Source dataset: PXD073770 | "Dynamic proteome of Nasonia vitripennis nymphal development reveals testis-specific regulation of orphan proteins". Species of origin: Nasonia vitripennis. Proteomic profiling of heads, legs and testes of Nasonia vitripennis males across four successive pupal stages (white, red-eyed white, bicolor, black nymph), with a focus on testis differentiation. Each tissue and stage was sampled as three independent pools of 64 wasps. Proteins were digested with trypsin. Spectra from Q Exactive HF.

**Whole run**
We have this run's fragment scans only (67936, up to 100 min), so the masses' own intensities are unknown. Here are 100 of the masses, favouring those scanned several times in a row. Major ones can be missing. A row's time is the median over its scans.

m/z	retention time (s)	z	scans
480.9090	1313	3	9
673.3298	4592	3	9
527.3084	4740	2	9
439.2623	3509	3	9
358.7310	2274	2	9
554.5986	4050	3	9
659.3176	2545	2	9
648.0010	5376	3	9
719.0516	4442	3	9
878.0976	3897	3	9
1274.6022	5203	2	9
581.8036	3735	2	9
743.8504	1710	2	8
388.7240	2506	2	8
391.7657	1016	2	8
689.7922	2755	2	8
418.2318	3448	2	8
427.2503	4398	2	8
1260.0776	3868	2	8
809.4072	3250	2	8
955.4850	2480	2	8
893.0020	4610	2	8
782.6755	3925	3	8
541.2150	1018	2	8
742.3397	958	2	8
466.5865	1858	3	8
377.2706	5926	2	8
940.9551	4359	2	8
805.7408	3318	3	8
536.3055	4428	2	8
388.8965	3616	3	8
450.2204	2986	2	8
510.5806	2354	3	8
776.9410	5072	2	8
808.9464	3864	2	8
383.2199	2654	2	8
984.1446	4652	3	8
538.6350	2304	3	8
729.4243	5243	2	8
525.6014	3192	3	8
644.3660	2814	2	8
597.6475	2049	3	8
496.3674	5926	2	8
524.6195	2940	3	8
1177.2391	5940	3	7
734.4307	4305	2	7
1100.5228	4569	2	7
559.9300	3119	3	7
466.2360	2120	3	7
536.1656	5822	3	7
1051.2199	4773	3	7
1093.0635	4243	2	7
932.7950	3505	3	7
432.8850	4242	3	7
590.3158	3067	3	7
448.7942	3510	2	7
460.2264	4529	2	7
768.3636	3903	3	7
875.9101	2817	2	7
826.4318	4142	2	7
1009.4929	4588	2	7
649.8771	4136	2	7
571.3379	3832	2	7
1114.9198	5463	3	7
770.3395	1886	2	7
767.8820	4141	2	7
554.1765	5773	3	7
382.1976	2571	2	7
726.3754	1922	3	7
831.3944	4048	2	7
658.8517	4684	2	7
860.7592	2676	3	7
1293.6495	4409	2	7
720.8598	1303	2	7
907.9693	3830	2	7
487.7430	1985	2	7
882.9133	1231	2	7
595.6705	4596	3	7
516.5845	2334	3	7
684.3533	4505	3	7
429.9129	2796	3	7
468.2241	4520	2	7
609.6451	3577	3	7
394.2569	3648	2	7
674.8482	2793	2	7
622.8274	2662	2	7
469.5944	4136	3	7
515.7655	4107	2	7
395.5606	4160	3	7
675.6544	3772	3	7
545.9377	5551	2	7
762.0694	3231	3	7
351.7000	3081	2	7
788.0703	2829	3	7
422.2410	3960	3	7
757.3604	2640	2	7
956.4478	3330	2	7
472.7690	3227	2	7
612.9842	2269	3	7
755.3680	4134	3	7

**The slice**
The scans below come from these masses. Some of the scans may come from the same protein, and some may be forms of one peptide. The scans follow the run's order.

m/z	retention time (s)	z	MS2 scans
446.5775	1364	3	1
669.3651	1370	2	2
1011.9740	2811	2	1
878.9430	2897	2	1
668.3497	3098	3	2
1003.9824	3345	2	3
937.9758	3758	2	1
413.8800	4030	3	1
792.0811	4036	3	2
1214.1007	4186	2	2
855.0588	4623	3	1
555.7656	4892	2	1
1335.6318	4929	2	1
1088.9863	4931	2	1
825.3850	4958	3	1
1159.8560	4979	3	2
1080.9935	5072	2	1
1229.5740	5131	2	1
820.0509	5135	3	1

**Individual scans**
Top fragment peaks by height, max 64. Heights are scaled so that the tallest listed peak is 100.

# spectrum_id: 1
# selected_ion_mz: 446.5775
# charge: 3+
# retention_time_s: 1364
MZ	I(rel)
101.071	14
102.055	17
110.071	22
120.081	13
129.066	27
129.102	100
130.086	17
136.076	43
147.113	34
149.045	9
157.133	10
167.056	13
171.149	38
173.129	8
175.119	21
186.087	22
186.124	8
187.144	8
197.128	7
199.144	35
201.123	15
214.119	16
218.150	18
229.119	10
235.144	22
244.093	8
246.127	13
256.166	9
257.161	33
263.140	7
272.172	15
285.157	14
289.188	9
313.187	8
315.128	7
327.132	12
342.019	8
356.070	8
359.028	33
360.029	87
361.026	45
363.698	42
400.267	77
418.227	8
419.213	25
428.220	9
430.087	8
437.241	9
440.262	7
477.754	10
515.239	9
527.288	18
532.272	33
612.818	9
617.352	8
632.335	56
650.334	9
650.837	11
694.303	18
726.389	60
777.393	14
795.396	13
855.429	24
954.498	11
Assignments: 101.071 = a2; 102.055 = Imm-E; 129.066 = b2; 129.102 = y1-H2O; 130.086 = y1-NH3; 147.113 = y1; 186.087 = b3; 214.119 = int. GGV; 256.166 = int. GVV; 257.161 = a4; 285.157 = b4; 313.187 = int. GGVV; 327.132 = int. PND; 363.698 = y6++; 400.267 = y3; 419.213 = y7-H2O++; 428.220 = y7++; 477.754 = y8++; 527.288 = y9++; 726.389 = y6; 855.429 = y7; 954.498 = y8
Leading candidate: AGGVVVEPNDPRK [0.99]
Protein: Rho GDP-dissociation inhibitor 3 (A0A7M7QLM3)
Likely also present: GTKYDELNEAAK, 3+, precursor 446.89. Ions: 218.150 = y2; 289.188 = y3; 418.227 = y4; 532.272 = y5; 694.303 = b6

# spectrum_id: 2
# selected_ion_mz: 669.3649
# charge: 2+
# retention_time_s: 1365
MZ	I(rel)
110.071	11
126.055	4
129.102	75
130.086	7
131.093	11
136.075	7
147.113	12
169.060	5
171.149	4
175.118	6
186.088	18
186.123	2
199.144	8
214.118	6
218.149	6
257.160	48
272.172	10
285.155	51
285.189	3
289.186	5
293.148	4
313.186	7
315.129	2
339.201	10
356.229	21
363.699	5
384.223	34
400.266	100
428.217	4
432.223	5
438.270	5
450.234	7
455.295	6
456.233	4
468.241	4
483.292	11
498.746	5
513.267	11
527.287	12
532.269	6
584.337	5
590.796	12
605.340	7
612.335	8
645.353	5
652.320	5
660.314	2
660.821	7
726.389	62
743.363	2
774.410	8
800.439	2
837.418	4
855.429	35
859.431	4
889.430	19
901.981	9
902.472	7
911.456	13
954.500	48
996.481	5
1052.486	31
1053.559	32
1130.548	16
The same neutral mass as scan 1, at another charge and at about the same time. Recurring here: scan 1's y1, y3, y6, y6++, y7, y7++, y8 and y9++.
Assignments: 129.102 = y1-H2O; 130.086 = y1-NH3; 147.113 = y1; 171.149 = int. VV-CO; 186.088 = b3; 199.144 = int. VV; 214.118 = int. GGV; 257.160 = a4; 285.155 = b4; 313.186 = int. GGVV; 356.229 = a5; 363.699 = y6++; 384.223 = b5; 400.266 = y3; 428.217 = y7++; 455.295 = a6; 483.292 = b6; 527.287 = y9++; 584.337 = a7; 612.335 = b7; 726.389 = y6; 837.418 = y7-H2O; 855.429 = y7; 954.500 = y8; 1053.559 = y9
Leading candidate: AGGVVVEPNDPRK [0.99]
Protein: Rho GDP-dissociation inhibitor 3 (A0A7M7QLM3)
Likely also present: GTKYDELNEAAK, 2+, precursor 669.83. Ions: 218.149 = y2; 289.186 = y3; 450.234 = b4; 532.269 = y5; 645.353 = y6; 889.430 = y8; 1052.486 = y9

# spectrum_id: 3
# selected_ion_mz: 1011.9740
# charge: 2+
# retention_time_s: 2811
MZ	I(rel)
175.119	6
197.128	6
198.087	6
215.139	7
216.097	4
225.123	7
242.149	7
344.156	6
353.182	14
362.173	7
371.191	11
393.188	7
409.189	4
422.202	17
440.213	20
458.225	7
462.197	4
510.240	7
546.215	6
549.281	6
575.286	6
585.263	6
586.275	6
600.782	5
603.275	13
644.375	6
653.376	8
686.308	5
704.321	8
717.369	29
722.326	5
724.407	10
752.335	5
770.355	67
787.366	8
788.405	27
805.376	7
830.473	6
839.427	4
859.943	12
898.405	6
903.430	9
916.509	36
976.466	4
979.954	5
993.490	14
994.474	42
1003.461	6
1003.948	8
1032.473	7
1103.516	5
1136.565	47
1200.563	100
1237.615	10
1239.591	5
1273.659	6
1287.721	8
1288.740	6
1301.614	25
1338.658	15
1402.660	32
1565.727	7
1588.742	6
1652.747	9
Assignments: 175.119 = y1; 198.087 = int. QS-H2O; 215.139 = a2; 216.097 = int. QS; 225.123 = b2-H2O; 242.149 = int. IQ; 353.182 = b3-H2O; 371.191 = b3; 393.188 = y3; 440.213 = b4-H2O; 458.225 = b4; 549.281 = y5; 600.782 = y12++; 603.275 = b5-H2O; 704.321 = b6-H2O; 717.369 = y7; 722.326 = b6; 724.407 = y8-CH4SO; 788.405 = y8; 805.376 = b7-H2O; 903.430 = y9; 1003.461 = precursor-NH3++; 1032.473 = y10; 1103.516 = y11; 1136.565 = y12-CH4SO; 1200.563 = y12; 1237.615 = y13-CH4SO; 1301.614 = y13; 1338.658 = y14-CH4SO; 1402.660 = y14; 1565.727 = y15; 1652.747 = y16
Leading candidate: EIQSYTTPAEDAPAGVM(ox)AR [0.99]
Protein: Rho GDP-dissociation inhibitor 3 (A0A7M7QLM3)

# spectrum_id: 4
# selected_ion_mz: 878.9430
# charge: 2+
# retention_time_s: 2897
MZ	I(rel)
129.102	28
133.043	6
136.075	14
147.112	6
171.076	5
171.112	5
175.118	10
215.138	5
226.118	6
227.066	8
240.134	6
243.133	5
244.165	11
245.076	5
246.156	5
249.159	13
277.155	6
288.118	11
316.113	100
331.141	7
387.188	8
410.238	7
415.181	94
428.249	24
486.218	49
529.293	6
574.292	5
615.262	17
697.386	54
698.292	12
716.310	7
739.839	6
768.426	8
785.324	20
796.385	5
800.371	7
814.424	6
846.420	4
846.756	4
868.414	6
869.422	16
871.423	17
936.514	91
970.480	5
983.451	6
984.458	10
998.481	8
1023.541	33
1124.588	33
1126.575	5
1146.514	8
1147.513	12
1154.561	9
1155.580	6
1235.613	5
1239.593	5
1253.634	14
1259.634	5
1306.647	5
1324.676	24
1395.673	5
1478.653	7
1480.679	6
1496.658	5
Assignments: no ion series assigned
Leading candidate: not identified

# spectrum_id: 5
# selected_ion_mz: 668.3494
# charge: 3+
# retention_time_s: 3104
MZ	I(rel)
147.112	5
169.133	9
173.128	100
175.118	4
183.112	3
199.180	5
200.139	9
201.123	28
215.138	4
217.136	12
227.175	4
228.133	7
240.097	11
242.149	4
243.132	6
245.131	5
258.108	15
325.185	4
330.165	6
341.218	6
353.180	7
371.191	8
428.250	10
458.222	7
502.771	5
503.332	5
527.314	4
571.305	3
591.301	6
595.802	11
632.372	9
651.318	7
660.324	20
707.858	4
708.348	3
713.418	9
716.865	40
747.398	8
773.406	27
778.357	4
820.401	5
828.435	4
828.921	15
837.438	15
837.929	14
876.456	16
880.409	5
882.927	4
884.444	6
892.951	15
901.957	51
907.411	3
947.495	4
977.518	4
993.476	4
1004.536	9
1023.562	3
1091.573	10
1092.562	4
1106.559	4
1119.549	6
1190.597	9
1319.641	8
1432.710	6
Assignments: 147.112 = y1; 173.128 = a2; 183.112 = b2-H2O; 199.180 = int. IL-CO; 200.139 = y3-NH3++; 201.123 = b2; 215.138 = int. IE-CO; 227.175 = int. IL; 240.097 = int. EQ-H2O; 242.149 = int. QI; 243.132 = int. IE; 258.108 = int. EQ; 330.165 = b3; 353.180 = int. IEQ-H2O; 371.191 = int. IEQ; 458.222 = b4; 502.771 = y8++; 503.332 = y4; 571.305 = b5; 595.802 = y10++; 632.372 = y5; 651.318 = y11-H2O++; 660.324 = y11++; 707.858 = y12-H2O++; 708.348 = y12-NH3++; 716.865 = y12++; 747.398 = y6; 773.406 = y13++; 828.435 = y14-H2O++; 828.921 = y14-NH3++; 837.438 = y14++; 892.951 = y15-H2O++; 901.957 = y15++; 1004.536 = y8; 1119.549 = y9; 1190.597 = y10; 1319.641 = y11; 1432.710 = y12
Leading candidate: SIEQILEADKEDESLRK [0.99]
Protein: Rho GDP-dissociation inhibitor 3 (A0A7M7QLM3)

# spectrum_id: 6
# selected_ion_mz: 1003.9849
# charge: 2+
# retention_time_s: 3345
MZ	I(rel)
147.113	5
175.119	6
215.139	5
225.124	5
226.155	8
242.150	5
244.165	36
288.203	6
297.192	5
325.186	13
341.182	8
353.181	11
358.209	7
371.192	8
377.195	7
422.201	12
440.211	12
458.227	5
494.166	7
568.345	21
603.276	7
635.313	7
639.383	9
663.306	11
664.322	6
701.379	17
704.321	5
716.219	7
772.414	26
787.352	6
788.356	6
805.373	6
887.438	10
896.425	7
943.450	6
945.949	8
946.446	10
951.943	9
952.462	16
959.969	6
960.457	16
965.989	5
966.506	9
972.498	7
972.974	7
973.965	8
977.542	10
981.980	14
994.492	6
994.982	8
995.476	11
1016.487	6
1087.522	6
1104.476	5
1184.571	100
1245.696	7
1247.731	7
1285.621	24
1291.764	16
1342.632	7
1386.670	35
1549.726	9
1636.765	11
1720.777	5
Compared with scan 3, this peptide measures about 15.98 Da lighter. The peaks in common include scan 3's b3, b4 and y1. Moved by the same mass: that scan's y7 to 701.379, y8 to 772.414, y9 to 887.438, y10 to 1016.487, y11 to 1087.522.
Assignments: 175.119 = y1; 215.139 = a2; 225.124 = b2-H2O; 242.150 = int. IQ; 325.186 = int. PAGV; 353.181 = b3-H2O; 371.192 = b3; 377.195 = y3; 440.211 = b4-H2O; 458.227 = b4; 603.276 = b5-H2O; 701.379 = y7; 704.321 = b6-H2O; 772.414 = y8; 805.373 = b7-H2O; 887.438 = y9; 994.982 = precursor-H2O++; 995.476 = precursor-NH3++; 1016.487 = y10; 1087.522 = y11; 1184.571 = y12; 1285.621 = y13; 1386.670 = y14; 1549.726 = y15; 1636.765 = y16
Leading candidate: EIQSYTTPAEDAPAGVMAR [0.90]
Protein: Rho GDP-dissociation inhibitor 3 (A0A7M7QLM3)

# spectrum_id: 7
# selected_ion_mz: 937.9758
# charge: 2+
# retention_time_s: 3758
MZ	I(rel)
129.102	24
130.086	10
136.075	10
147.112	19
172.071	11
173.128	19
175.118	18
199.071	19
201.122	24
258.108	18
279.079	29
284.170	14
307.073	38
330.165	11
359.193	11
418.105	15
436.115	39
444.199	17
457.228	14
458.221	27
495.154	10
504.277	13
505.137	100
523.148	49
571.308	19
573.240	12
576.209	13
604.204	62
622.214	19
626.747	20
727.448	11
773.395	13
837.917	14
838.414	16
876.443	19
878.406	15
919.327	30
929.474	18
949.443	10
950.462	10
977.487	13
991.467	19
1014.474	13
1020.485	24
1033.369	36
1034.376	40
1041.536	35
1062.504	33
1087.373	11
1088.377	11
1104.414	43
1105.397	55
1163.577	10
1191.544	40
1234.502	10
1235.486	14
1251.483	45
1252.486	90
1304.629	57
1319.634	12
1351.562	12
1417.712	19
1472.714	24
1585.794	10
Compared with scan 5, this peptide measures about 128.09 Da lighter. Shared peaks include scan 5's b2, b3, b4 and b5. Moved by the same mass: scan 5's y5 to 504.277 (y4 here), y8 to 876.443 (y7 here), y9 to 991.467 (y8 here), y10 to 1062.504 (y9 here), y11 to 1191.544 (y10 here).
Assignments: 173.128 = a2; 175.118 = y1; 201.122 = b2; 330.165 = b3; 458.221 = b4; 504.277 = y4; 571.308 = b5; 773.395 = y13++; 837.917 = y14++; 838.414 = y14++ M+1; 876.443 = y7; 991.467 = y8; 1062.504 = y9; 1191.544 = y10; 1304.629 = y11; 1417.712 = y12
Leading candidate: SIEQILEADKEDESLR [0.90]
Protein: Rho GDP-dissociation inhibitor 3 (A0A7M7QLM3)
Likely also present: GNSSAADQPVSAAALGGIC(cam)NEDIRVPDK, 3+, precursor 938.12. Ions: 147.112 = y1; 172.071 = b2; 359.193 = y3; 727.448 = y6; 1472.714 = y13; 1585.794 = y14

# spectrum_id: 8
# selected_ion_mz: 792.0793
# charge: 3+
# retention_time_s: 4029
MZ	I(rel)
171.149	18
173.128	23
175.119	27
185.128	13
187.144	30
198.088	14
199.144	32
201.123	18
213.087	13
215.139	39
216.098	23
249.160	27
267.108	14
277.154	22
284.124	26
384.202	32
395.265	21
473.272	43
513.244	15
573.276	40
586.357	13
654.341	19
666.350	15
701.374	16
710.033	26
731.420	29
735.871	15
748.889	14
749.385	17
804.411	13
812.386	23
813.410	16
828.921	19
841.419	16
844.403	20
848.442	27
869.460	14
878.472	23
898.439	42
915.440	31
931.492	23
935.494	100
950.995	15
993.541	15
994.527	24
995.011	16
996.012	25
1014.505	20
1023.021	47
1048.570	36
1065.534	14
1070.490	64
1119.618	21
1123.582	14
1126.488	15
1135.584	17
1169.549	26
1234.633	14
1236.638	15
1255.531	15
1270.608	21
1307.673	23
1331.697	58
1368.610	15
Assignments: no ion series assigned
Leading candidate: no peptide assigned

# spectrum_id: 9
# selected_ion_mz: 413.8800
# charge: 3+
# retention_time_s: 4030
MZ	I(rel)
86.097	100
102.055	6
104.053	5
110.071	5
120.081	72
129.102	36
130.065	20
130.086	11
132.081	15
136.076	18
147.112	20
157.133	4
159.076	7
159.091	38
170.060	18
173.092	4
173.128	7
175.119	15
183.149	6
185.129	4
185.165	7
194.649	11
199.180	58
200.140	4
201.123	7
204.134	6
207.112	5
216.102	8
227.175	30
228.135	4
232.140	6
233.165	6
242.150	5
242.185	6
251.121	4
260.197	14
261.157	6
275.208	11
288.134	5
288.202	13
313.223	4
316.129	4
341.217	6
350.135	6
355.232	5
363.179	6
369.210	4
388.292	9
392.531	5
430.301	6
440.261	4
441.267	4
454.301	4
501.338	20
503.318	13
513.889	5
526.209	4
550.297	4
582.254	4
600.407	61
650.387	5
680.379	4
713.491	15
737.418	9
Assignments: 86.097 = Imm-L/I; 102.055 = Imm-E; 120.081 = Imm-F; 129.102 = y1-H2O; 130.086 = y1-NH3; 147.112 = y1; 159.091 = Imm-W; 194.649 = y3++; 275.208 = y2; 288.134 = a2; 316.129 = b2; 350.135 = int. SFD; 369.210 = y6++; 388.292 = y3; 503.318 = y4; 650.387 = y5; 737.418 = y6
Leading candidate: WEWSFDIKK as its M+1 isotope [0.98]
Protein: Rho GDP-dissociation inhibitor 3 (A0A7M7QLM3)

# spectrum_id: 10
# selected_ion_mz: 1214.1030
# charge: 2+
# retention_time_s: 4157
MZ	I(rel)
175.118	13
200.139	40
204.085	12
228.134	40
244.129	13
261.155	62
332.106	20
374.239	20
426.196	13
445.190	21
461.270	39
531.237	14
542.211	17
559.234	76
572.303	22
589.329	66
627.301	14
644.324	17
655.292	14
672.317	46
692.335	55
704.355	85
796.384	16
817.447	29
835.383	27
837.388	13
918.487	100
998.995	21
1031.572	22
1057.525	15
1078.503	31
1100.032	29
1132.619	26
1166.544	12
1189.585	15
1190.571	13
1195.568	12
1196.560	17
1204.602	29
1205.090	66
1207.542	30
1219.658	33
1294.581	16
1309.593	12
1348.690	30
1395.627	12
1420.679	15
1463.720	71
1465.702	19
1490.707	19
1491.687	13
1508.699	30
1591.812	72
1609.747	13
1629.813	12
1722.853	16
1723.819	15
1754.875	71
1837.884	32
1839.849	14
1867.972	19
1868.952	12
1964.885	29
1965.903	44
Assignments: no ion series assigned
Leading candidate: no peptide assigned

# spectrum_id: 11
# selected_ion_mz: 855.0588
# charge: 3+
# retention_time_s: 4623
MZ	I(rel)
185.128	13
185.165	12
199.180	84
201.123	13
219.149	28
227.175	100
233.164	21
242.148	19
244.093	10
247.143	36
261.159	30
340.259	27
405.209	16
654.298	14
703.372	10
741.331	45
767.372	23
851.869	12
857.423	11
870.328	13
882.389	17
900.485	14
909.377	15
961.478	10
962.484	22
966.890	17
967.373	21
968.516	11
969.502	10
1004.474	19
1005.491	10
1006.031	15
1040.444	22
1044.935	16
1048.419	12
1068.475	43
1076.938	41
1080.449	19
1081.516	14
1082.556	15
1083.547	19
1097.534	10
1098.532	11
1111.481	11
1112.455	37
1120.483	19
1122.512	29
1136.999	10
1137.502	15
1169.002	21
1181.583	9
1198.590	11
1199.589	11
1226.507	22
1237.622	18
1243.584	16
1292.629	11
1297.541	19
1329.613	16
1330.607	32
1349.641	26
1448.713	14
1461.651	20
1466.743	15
Assignments: 199.180 = a2; 227.175 = b2; 242.148 = int. LAG; 340.259 = b3; 405.209 = y3; 703.372 = y6-CH4SO; 767.372 = y6; 851.869 = y13++; 882.389 = y7; 909.377 = y14++; 966.890 = y15++; 1004.474 = y8-CH4SO; 1044.935 = y17-CH4SO++; 1048.419 = y16++; 1068.475 = y8; 1076.938 = y17++; 1080.449 = y18-CH4SO++; 1112.455 = y18++; 1136.999 = y19-CH4SO++; 1137.502 = y19-CH4SO++ M+1; 1169.002 = y19++
Leading candidate: LLLAGYDDFNC(cam)NVWDSM(ox)KTER [0.99]
Protein: Guanine nucleotide-binding protein G(I)/G(S)/G(T) subunit beta-1 (A0A7M7QLJ8)

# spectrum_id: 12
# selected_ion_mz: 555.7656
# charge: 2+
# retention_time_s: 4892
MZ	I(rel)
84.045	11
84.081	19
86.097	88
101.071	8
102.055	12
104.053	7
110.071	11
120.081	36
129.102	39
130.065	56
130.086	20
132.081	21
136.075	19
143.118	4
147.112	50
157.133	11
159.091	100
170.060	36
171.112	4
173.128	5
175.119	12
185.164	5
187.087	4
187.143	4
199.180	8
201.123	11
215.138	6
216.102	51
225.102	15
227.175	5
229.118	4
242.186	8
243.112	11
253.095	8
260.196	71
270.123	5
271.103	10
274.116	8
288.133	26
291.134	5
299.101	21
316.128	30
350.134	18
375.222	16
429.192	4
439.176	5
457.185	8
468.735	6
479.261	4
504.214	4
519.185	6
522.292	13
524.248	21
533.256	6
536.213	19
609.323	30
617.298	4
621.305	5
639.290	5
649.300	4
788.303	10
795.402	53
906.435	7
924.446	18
Assignments: 84.045 = Imm-E-H2O; 84.081 = Imm-K-NH3; 86.097 = Imm-L/I; 102.055 = Imm-E; 120.081 = Imm-F; 129.102 = y1-H2O; 130.086 = y1-NH3; 147.112 = y1; 159.091 = Imm-W; 201.123 = int. DI-CO; 229.118 = int. DI; 242.186 = y2-H2O; 260.196 = y2; 274.116 = int. WS; 288.133 = a2; 316.128 = b2; 350.134 = int. SFD; 375.222 = y3; 522.292 = y4; 536.213 = int. WSFD; 609.323 = y5; 795.402 = y6; 906.435 = y7-H2O; 924.446 = y7
Leading candidate: WEWSFDIK [0.99]
Protein: Rho GDP-dissociation inhibitor 3 (A0A7M7QLM3)

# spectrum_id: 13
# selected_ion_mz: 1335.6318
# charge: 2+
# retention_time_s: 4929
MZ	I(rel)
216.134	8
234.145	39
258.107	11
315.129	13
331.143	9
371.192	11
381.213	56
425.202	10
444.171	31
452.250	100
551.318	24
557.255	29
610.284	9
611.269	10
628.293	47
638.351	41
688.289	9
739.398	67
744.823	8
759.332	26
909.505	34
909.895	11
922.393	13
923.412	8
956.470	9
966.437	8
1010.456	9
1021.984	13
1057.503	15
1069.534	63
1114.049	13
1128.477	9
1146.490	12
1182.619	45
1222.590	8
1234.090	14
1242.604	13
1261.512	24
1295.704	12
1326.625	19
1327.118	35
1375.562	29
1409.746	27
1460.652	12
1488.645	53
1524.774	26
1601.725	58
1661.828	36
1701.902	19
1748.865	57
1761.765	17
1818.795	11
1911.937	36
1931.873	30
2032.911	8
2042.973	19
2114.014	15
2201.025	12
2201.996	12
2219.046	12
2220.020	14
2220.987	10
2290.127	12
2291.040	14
Assignments: 216.134 = y2-H2O; 234.145 = y2; 258.107 = int. QE; 315.129 = b3; 331.143 = int. IC(cam)G; 371.192 = int. QEL; 381.213 = y3; 444.171 = b4; 452.250 = y4; 551.318 = y5; 557.255 = b5; 610.284 = b6-H2O; 611.269 = b6-NH3; 628.293 = b6; 638.351 = y6; 688.289 = b12++; 739.398 = y7; 744.823 = b13++; 759.332 = b7; 909.505 = y9; 909.895 = b16++; 922.393 = b8; 956.470 = y17++; 966.437 = b17++; 1021.984 = y18++; 1057.503 = y19++; 1069.534 = y10; 1114.049 = y20++; 1128.477 = b10-H2O; 1146.490 = b10; 1182.619 = y11; 1234.090 = y22-NH3++; 1242.604 = y22++; 1261.512 = b11; 1295.704 = y12; 1326.625 = precursor-H2O++; 1327.118 = precursor-NH3++; 1375.562 = b12; 1409.746 = y13; 1460.652 = a13; 1488.645 = b13; 1524.774 = y14; 1601.725 = b14; 1661.828 = y15; 1748.865 = y16; 1761.765 = b15; 1818.795 = b16; 1911.937 = y17; 1931.873 = b17; 2032.911 = b18; 2042.973 = y18; 2114.014 = y19; 2201.025 = b20-H2O; 2201.996 = b20-NH3
Leading candidate: ADQELAMYSHDNIIC(cam)GITSVAFSK [0.99]
Protein: Guanine nucleotide-binding protein G(I)/G(S)/G(T) subunit beta-1 (A0A7M7QLJ8)

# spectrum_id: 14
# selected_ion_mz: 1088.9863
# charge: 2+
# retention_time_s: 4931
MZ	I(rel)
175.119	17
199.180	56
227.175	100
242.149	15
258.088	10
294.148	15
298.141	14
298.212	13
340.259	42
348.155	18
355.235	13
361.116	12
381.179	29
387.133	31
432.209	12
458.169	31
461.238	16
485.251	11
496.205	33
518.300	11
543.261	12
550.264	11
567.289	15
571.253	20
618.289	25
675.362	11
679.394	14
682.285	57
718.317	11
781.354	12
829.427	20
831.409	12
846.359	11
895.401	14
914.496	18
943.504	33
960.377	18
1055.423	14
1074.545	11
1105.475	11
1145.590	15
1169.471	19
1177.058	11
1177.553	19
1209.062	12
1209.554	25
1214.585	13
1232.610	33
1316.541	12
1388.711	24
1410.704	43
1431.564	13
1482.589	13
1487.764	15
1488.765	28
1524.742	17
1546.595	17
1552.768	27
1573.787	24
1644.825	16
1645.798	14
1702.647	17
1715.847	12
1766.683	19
Against scan 11, the neutral mass is about 386.20 Da lighter. The peaks in common include that scan's b2 and b3. Moved by the same mass: that scan's y6 to 381.179 (y3 here), y8 to 682.285 (y5 here).
Assignments: 199.180 = a2; 227.175 = b2; 242.149 = int. LAG; 294.148 = y2; 298.212 = int. LLA; 340.259 = b3; 355.235 = int. LLAG; 381.179 = y3; 432.209 = y4-CH4SO; 496.205 = y4; 618.289 = y5-CH4SO; 682.285 = y5; 781.354 = y6; 895.401 = y7; 1055.423 = y8; 1105.475 = y9-CH4SO; 1169.471 = y9; 1316.541 = y10; 1431.564 = y11; 1482.589 = y12-CH4SO; 1546.595 = y12; 1766.683 = y14
Leading candidate: LLLAGYDDFNC(cam)NVWDSM(ox)K [0.99]
Protein: Guanine nucleotide-binding protein G(I)/G(S)/G(T) subunit beta-1 (A0A7M7QLJ8)
Likely also present: C(cam)PEALFQPSFLGMESC(cam)GIHETVYNSIM(ox)K, 3+, precursor 1087.83. Ions: 258.088 = b2; 387.133 = b3; 458.169 = b4; 571.253 = b5; 718.317 = b6

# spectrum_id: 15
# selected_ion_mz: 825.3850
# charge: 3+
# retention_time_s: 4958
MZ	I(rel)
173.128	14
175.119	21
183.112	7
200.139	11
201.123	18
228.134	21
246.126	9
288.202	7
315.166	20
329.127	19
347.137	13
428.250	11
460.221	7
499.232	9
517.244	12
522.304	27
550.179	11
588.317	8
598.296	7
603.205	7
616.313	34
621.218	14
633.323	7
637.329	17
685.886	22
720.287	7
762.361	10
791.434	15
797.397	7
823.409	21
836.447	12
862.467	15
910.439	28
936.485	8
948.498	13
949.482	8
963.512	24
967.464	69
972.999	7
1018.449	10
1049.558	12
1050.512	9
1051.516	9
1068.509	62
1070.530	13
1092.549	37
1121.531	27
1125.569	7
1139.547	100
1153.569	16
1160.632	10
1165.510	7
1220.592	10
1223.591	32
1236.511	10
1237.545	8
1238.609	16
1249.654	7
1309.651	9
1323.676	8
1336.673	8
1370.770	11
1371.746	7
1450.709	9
Assignments: 173.128 = int. VT-CO; 175.119 = y1; 183.112 = int. VT-H2O; 201.123 = int. VT; 288.202 = y2; 329.127 = b3-H2O; 347.137 = b3; 460.221 = b4; 499.232 = b5-H2O; 517.244 = b5; 522.304 = y4; 588.317 = a6; 598.296 = b6-H2O; 616.313 = b6; 637.329 = y5; 823.409 = y6; 910.439 = y7; 967.464 = y8; 1018.449 = b10; 1068.509 = y9; 1121.531 = y10-H2O; 1139.547 = y10; 1220.592 = y11-H2O; 1236.511 = b12; 1238.609 = y11; 1309.651 = y12
Leading candidate: VSC(cam)LGVTEDGM(ox)AVATGSWDSFLR [0.99]
Protein: Guanine nucleotide-binding protein G(I)/G(S)/G(T) subunit beta-1 (A0A7M7QLJ8)

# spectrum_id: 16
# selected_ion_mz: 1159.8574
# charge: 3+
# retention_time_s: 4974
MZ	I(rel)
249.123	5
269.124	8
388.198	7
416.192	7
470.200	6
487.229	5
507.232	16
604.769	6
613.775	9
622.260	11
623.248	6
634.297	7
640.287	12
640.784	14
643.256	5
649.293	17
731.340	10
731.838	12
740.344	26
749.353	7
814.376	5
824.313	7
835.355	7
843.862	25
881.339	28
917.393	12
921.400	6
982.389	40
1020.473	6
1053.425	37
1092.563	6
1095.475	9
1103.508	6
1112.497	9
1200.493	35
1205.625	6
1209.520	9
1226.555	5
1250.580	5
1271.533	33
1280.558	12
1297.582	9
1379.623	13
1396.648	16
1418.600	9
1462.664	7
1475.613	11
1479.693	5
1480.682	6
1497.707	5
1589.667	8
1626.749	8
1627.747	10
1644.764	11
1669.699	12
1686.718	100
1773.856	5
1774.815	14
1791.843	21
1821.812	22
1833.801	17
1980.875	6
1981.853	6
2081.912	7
Assignments: 249.123 = int. TF; 269.124 = int. PNG; 416.192 = int. FPNG; 487.229 = int. PNGFA; 507.232 = y4; 604.769 = b11-H2O++; 613.775 = b11++; 622.260 = y5; 634.297 = int. PNGFAF; 640.287 = b12-H2O++; 640.784 = b12-NH3++; 649.293 = b12++; 740.344 = b14-H2O++; 749.353 = b14++; 814.376 = b15-NH3++; 824.313 = y7; 835.355 = y16-NH3++; 843.862 = y16++; 881.339 = y8; 917.393 = y17++; 982.389 = y9; 1053.425 = y10; 1095.475 = b10-NH3; 1112.497 = b10; 1200.493 = y11; 1209.520 = b11-NH3; 1226.555 = b11; 1271.533 = y12; 1280.558 = b12-NH3; 1297.582 = b12; 1379.623 = b13-NH3; 1396.648 = b13; 1418.600 = y13; 1475.613 = y14; 1479.693 = b14-H2O; 1480.682 = b14-NH3; 1497.707 = b14; 1589.667 = y15; 1626.749 = b15-H2O; 1627.747 = b15-NH3; 1644.764 = b15; 1669.699 = y16-NH3; 1686.718 = y16; 1774.815 = b16-NH3; 1791.843 = b16; 1833.801 = y17; 1980.875 = y18; 2081.912 = y19
Leading candidate: QTFPGHESDINAVTFFPNGFAFATGSDDATC(cam)R [0.99]
Protein: Guanine nucleotide-binding protein G(I)/G(S)/G(T) subunit beta-1 (A0A7M7QLJ8)

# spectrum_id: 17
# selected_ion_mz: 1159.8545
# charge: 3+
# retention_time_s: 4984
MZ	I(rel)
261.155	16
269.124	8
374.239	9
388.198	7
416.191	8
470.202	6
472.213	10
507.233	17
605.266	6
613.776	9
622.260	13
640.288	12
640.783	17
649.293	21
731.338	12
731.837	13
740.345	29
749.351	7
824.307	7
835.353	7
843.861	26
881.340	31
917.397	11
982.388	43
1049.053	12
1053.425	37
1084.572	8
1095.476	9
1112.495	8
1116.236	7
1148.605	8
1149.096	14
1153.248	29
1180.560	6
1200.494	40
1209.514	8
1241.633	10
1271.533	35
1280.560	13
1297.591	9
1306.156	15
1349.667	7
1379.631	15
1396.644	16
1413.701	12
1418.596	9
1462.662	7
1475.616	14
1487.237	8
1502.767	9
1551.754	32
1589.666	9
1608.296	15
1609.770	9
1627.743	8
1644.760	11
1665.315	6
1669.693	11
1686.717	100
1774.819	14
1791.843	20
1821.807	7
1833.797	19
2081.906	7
Same precursor as scan 16 and at about the same time. Recurring here: that scan's y13, y14, y15, y16, y16++, y17, y17++ and y19.
Assignments: 269.124 = int. PNG; 416.191 = int. FPNG; 507.233 = y4; 605.266 = b11-NH3++; 613.776 = b11++; 622.260 = y5; 640.288 = b12-H2O++; 640.783 = b12-NH3++; 649.293 = b12++; 740.345 = b14-H2O++; 749.351 = b14++; 835.353 = y16-NH3++; 843.861 = y16++; 881.340 = y8; 917.397 = y17++; 982.388 = y9; 1053.425 = y10; 1095.476 = b10-NH3; 1112.495 = b10; 1200.494 = y11; 1209.514 = b11-NH3; 1271.533 = y12; 1280.560 = b12-NH3; 1297.591 = b12; 1379.631 = b13-NH3; 1396.644 = b13; 1418.596 = y13; 1475.616 = y14; 1589.666 = y15; 1627.743 = b15-NH3; 1644.760 = b15; 1669.693 = y16-NH3; 1686.717 = y16; 1774.819 = b16-NH3; 1791.843 = b16; 1833.797 = y17; 2081.906 = y19
Leading candidate: QTFPGHESDINAVTFFPNGFAFATGSDDATC(cam)R [0.99]
Protein: Guanine nucleotide-binding protein G(I)/G(S)/G(T) subunit beta-1 (A0A7M7QLJ8)

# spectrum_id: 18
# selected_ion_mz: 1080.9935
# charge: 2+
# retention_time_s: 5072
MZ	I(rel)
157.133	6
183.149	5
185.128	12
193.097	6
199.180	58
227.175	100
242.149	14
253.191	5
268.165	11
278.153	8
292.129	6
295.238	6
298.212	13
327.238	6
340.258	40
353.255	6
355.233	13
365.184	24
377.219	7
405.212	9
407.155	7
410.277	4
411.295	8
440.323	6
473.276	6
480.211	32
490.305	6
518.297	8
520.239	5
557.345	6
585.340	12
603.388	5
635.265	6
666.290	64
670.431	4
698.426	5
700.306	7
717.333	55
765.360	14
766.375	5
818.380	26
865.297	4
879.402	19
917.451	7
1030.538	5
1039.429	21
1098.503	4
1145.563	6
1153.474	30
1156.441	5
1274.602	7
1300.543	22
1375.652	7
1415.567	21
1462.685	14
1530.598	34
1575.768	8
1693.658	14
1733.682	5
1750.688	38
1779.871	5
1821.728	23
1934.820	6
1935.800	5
Against scan 14, this peptide measures about 15.99 Da lighter. Recurring here: that scan's b2 and b3. Moved by the same mass: that scan's y3 to 365.184, y4 to 480.211, y5 to 666.290, y6 to 765.360, y7 to 879.402.
Assignments: 157.133 = int. LA-CO; 185.128 = int. LA; 199.180 = a2; 227.175 = b2; 242.149 = int. LAG; 278.153 = y2; 292.129 = int. AGY; 298.212 = int. LLA; 340.258 = b3; 355.233 = int. LLAG; 365.184 = y3; 405.212 = int. LAGY; 407.155 = int. AGYD; 411.295 = b4; 480.211 = y4; 666.290 = y5; 765.360 = y6; 879.402 = y7; 1039.429 = y8; 1153.474 = y9; 1300.543 = y10; 1415.567 = y11; 1530.598 = y12; 1693.658 = y13; 1750.688 = y14; 1821.728 = y15
Leading candidate: LLLAGYDDFNC(cam)NVWDSMK [0.99]
Protein: Guanine nucleotide-binding protein G(I)/G(S)/G(T) subunit beta-1 (A0A7M7QLJ8)

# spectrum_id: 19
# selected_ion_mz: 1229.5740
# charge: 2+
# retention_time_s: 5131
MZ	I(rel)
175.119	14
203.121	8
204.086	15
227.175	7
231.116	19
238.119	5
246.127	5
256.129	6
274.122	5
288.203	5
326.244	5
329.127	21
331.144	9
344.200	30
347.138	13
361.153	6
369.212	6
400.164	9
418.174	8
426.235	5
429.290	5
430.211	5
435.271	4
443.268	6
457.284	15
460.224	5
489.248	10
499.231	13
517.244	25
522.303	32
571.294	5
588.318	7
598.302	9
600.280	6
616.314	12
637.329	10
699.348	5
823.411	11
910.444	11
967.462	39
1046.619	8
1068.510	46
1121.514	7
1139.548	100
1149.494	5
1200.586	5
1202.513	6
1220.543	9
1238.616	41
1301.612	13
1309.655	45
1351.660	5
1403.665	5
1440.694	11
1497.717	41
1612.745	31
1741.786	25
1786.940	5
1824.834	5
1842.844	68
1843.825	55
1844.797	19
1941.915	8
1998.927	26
Compared with scan 15, the neutral mass is about 16.00 Da lighter. Shared peaks include scan 15's y5, y6, y7, y8, y9, y10, y11 and y12.
Assignments: 175.119 = y1; 246.127 = int. C(cam)L-CO; 274.122 = int. C(cam)L; 288.203 = y2; 329.127 = b3-H2O; 331.144 = int. C(cam)LG; 347.138 = b3; 361.153 = int. SC(cam)L; 418.174 = int. SC(cam)LG; 430.211 = int. C(cam)LGV; 435.271 = y3; 460.224 = b4; 489.248 = a5; 499.231 = b5-H2O; 517.244 = b5; 522.303 = y4; 588.318 = a6; 598.302 = b6-H2O; 616.314 = b6; 637.329 = y5; 699.348 = b7-H2O; 823.411 = y6; 910.444 = y7; 967.462 = y8; 1068.510 = y9; 1139.548 = y10; 1149.494 = b11; 1202.513 = b12-H2O; 1238.616 = y11; 1309.655 = y12; 1440.694 = y13; 1497.717 = y14; 1612.745 = y15; 1741.786 = y16; 1824.834 = y17-H2O; 1842.844 = y17; 1941.915 = y18; 1998.927 = y19
Leading candidate: VSC(cam)LGVTEDGMAVATGSWDSFLR [0.99]
Protein: Guanine nucleotide-binding protein G(I)/G(S)/G(T) subunit beta-1 (A0A7M7QLJ8)

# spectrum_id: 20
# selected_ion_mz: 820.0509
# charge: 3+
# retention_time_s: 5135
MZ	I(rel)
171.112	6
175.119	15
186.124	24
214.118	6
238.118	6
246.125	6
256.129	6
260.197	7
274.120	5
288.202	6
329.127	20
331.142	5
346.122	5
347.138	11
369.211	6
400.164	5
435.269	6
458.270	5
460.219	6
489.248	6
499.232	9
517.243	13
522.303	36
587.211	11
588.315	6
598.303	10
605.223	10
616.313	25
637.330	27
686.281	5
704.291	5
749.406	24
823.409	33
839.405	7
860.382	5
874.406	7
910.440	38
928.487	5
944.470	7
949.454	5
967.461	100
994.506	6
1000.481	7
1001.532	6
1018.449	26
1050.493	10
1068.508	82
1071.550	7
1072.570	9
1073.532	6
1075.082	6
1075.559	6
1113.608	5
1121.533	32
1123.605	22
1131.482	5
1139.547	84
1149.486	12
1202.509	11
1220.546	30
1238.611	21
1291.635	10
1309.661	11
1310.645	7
Same neutral mass as scan 19, in a different charge state and at about the same time. Shared peaks include scan 19's y5, y6, y7, y8, y9, y10, y11 and y12.
Assignments: 171.112 = int. LG; 175.119 = y1; 246.125 = int. C(cam)L-CO; 274.120 = int. C(cam)L; 288.202 = y2; 329.127 = b3-H2O; 331.142 = int. C(cam)LG; 346.122 = int. TED; 347.138 = b3; 435.269 = y3; 460.219 = b4; 489.248 = a5; 499.232 = b5-H2O; 517.243 = b5; 522.303 = y4; 588.315 = a6; 598.303 = b6-H2O; 616.313 = b6; 637.330 = y5; 823.409 = y6; 910.440 = y7; 949.454 = y8-H2O; 967.461 = y8; 1018.449 = b10; 1050.493 = y9-H2O; 1068.508 = y9; 1121.533 = y10-H2O; 1131.482 = b11-H2O; 1139.547 = y10; 1149.486 = b11; 1202.509 = b12-H2O; 1238.611 = y11; 1291.635 = y12-H2O; 1309.661 = y12
Leading candidate: VSC(cam)LGVTEDGMAVATGSWDSFLR [0.99]
Protein: Guanine nucleotide-binding protein G(I)/G(S)/G(T) subunit beta-1 (A0A7M7QLJ8)

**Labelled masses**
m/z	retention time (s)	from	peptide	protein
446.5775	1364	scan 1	AGGVVVEPNDPRK	Rho GDP-dissociation inhibitor 3 (A0A7M7QLM3)
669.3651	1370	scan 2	AGGVVVEPNDPRK	Rho GDP-dissociation inhibitor 3 (A0A7M7QLM3)
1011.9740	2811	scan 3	EIQSYTTPAEDAPAGVM(ox)AR	Rho GDP-dissociation inhibitor 3 (A0A7M7QLM3)
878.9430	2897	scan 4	unknown	-
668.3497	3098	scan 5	SIEQILEADKEDESLRK	Rho GDP-dissociation inhibitor 3 (A0A7M7QLM3)
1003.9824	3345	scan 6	EIQSYTTPAEDAPAGVMAR	Rho GDP-dissociation inhibitor 3 (A0A7M7QLM3)
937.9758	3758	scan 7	SIEQILEADKEDESLR	Rho GDP-dissociation inhibitor 3 (A0A7M7QLM3)
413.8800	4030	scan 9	WEWSFDIKK as its M+1 isotope	Rho GDP-dissociation inhibitor 3 (A0A7M7QLM3)
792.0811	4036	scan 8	unknown	-
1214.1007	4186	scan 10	unknown	-
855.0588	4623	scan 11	LLLAGYDDFNC(cam)NVWDSM(ox)KTER	Guanine nucleotide-binding protein G(I)/G(S)/G(T) subunit beta-1 (A0A7M7QLJ8)
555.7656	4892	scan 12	WEWSFDIK	Rho GDP-dissociation inhibitor 3 (A0A7M7QLM3)
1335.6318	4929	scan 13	ADQELAMYSHDNIIC(cam)GITSVAFSK	Guanine nucleotide-binding protein G(I)/G(S)/G(T) subunit beta-1 (A0A7M7QLJ8)
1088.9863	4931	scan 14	LLLAGYDDFNC(cam)NVWDSM(ox)K	Guanine nucleotide-binding protein G(I)/G(S)/G(T) subunit beta-1 (A0A7M7QLJ8)
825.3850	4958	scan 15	VSC(cam)LGVTEDGM(ox)AVATGSWDSFLR	Guanine nucleotide-binding protein G(I)/G(S)/G(T) subunit beta-1 (A0A7M7QLJ8)
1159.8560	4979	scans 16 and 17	QTFPGHESDINAVTFFPNGFAFATGSDDATC(cam)R	Guanine nucleotide-binding protein G(I)/G(S)/G(T) subunit beta-1 (A0A7M7QLJ8)
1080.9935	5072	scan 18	LLLAGYDDFNC(cam)NVWDSMK	Guanine nucleotide-binding protein G(I)/G(S)/G(T) subunit beta-1 (A0A7M7QLJ8)
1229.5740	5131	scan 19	VSC(cam)LGVTEDGMAVATGSWDSFLR	Guanine nucleotide-binding protein G(I)/G(S)/G(T) subunit beta-1 (A0A7M7QLJ8)
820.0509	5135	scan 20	VSC(cam)LGVTEDGMAVATGSWDSFLR	Guanine nucleotide-binding protein G(I)/G(S)/G(T) subunit beta-1 (A0A7M7QLJ8)

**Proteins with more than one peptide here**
- Scans 1, 2, 3, 5, 6, 7, 9 and 12: 6 peptides of Rho GDP-dissociation inhibitor 3 (A0A7M7QLM3). These scans cover residues 29-45, 56-68, 155-173 and 193-201 of its 205 residues.
- Scans 11, 13, 14, 15, 16, 17, 18, 19 and 20: 5 peptides of Guanine nucleotide-binding protein G(I)/G(S)/G(T) subunit beta-1 (A0A7M7QLJ8). These scans cover residues 220-251, 257-280, 284-304 and 315-337 of its 340 residues.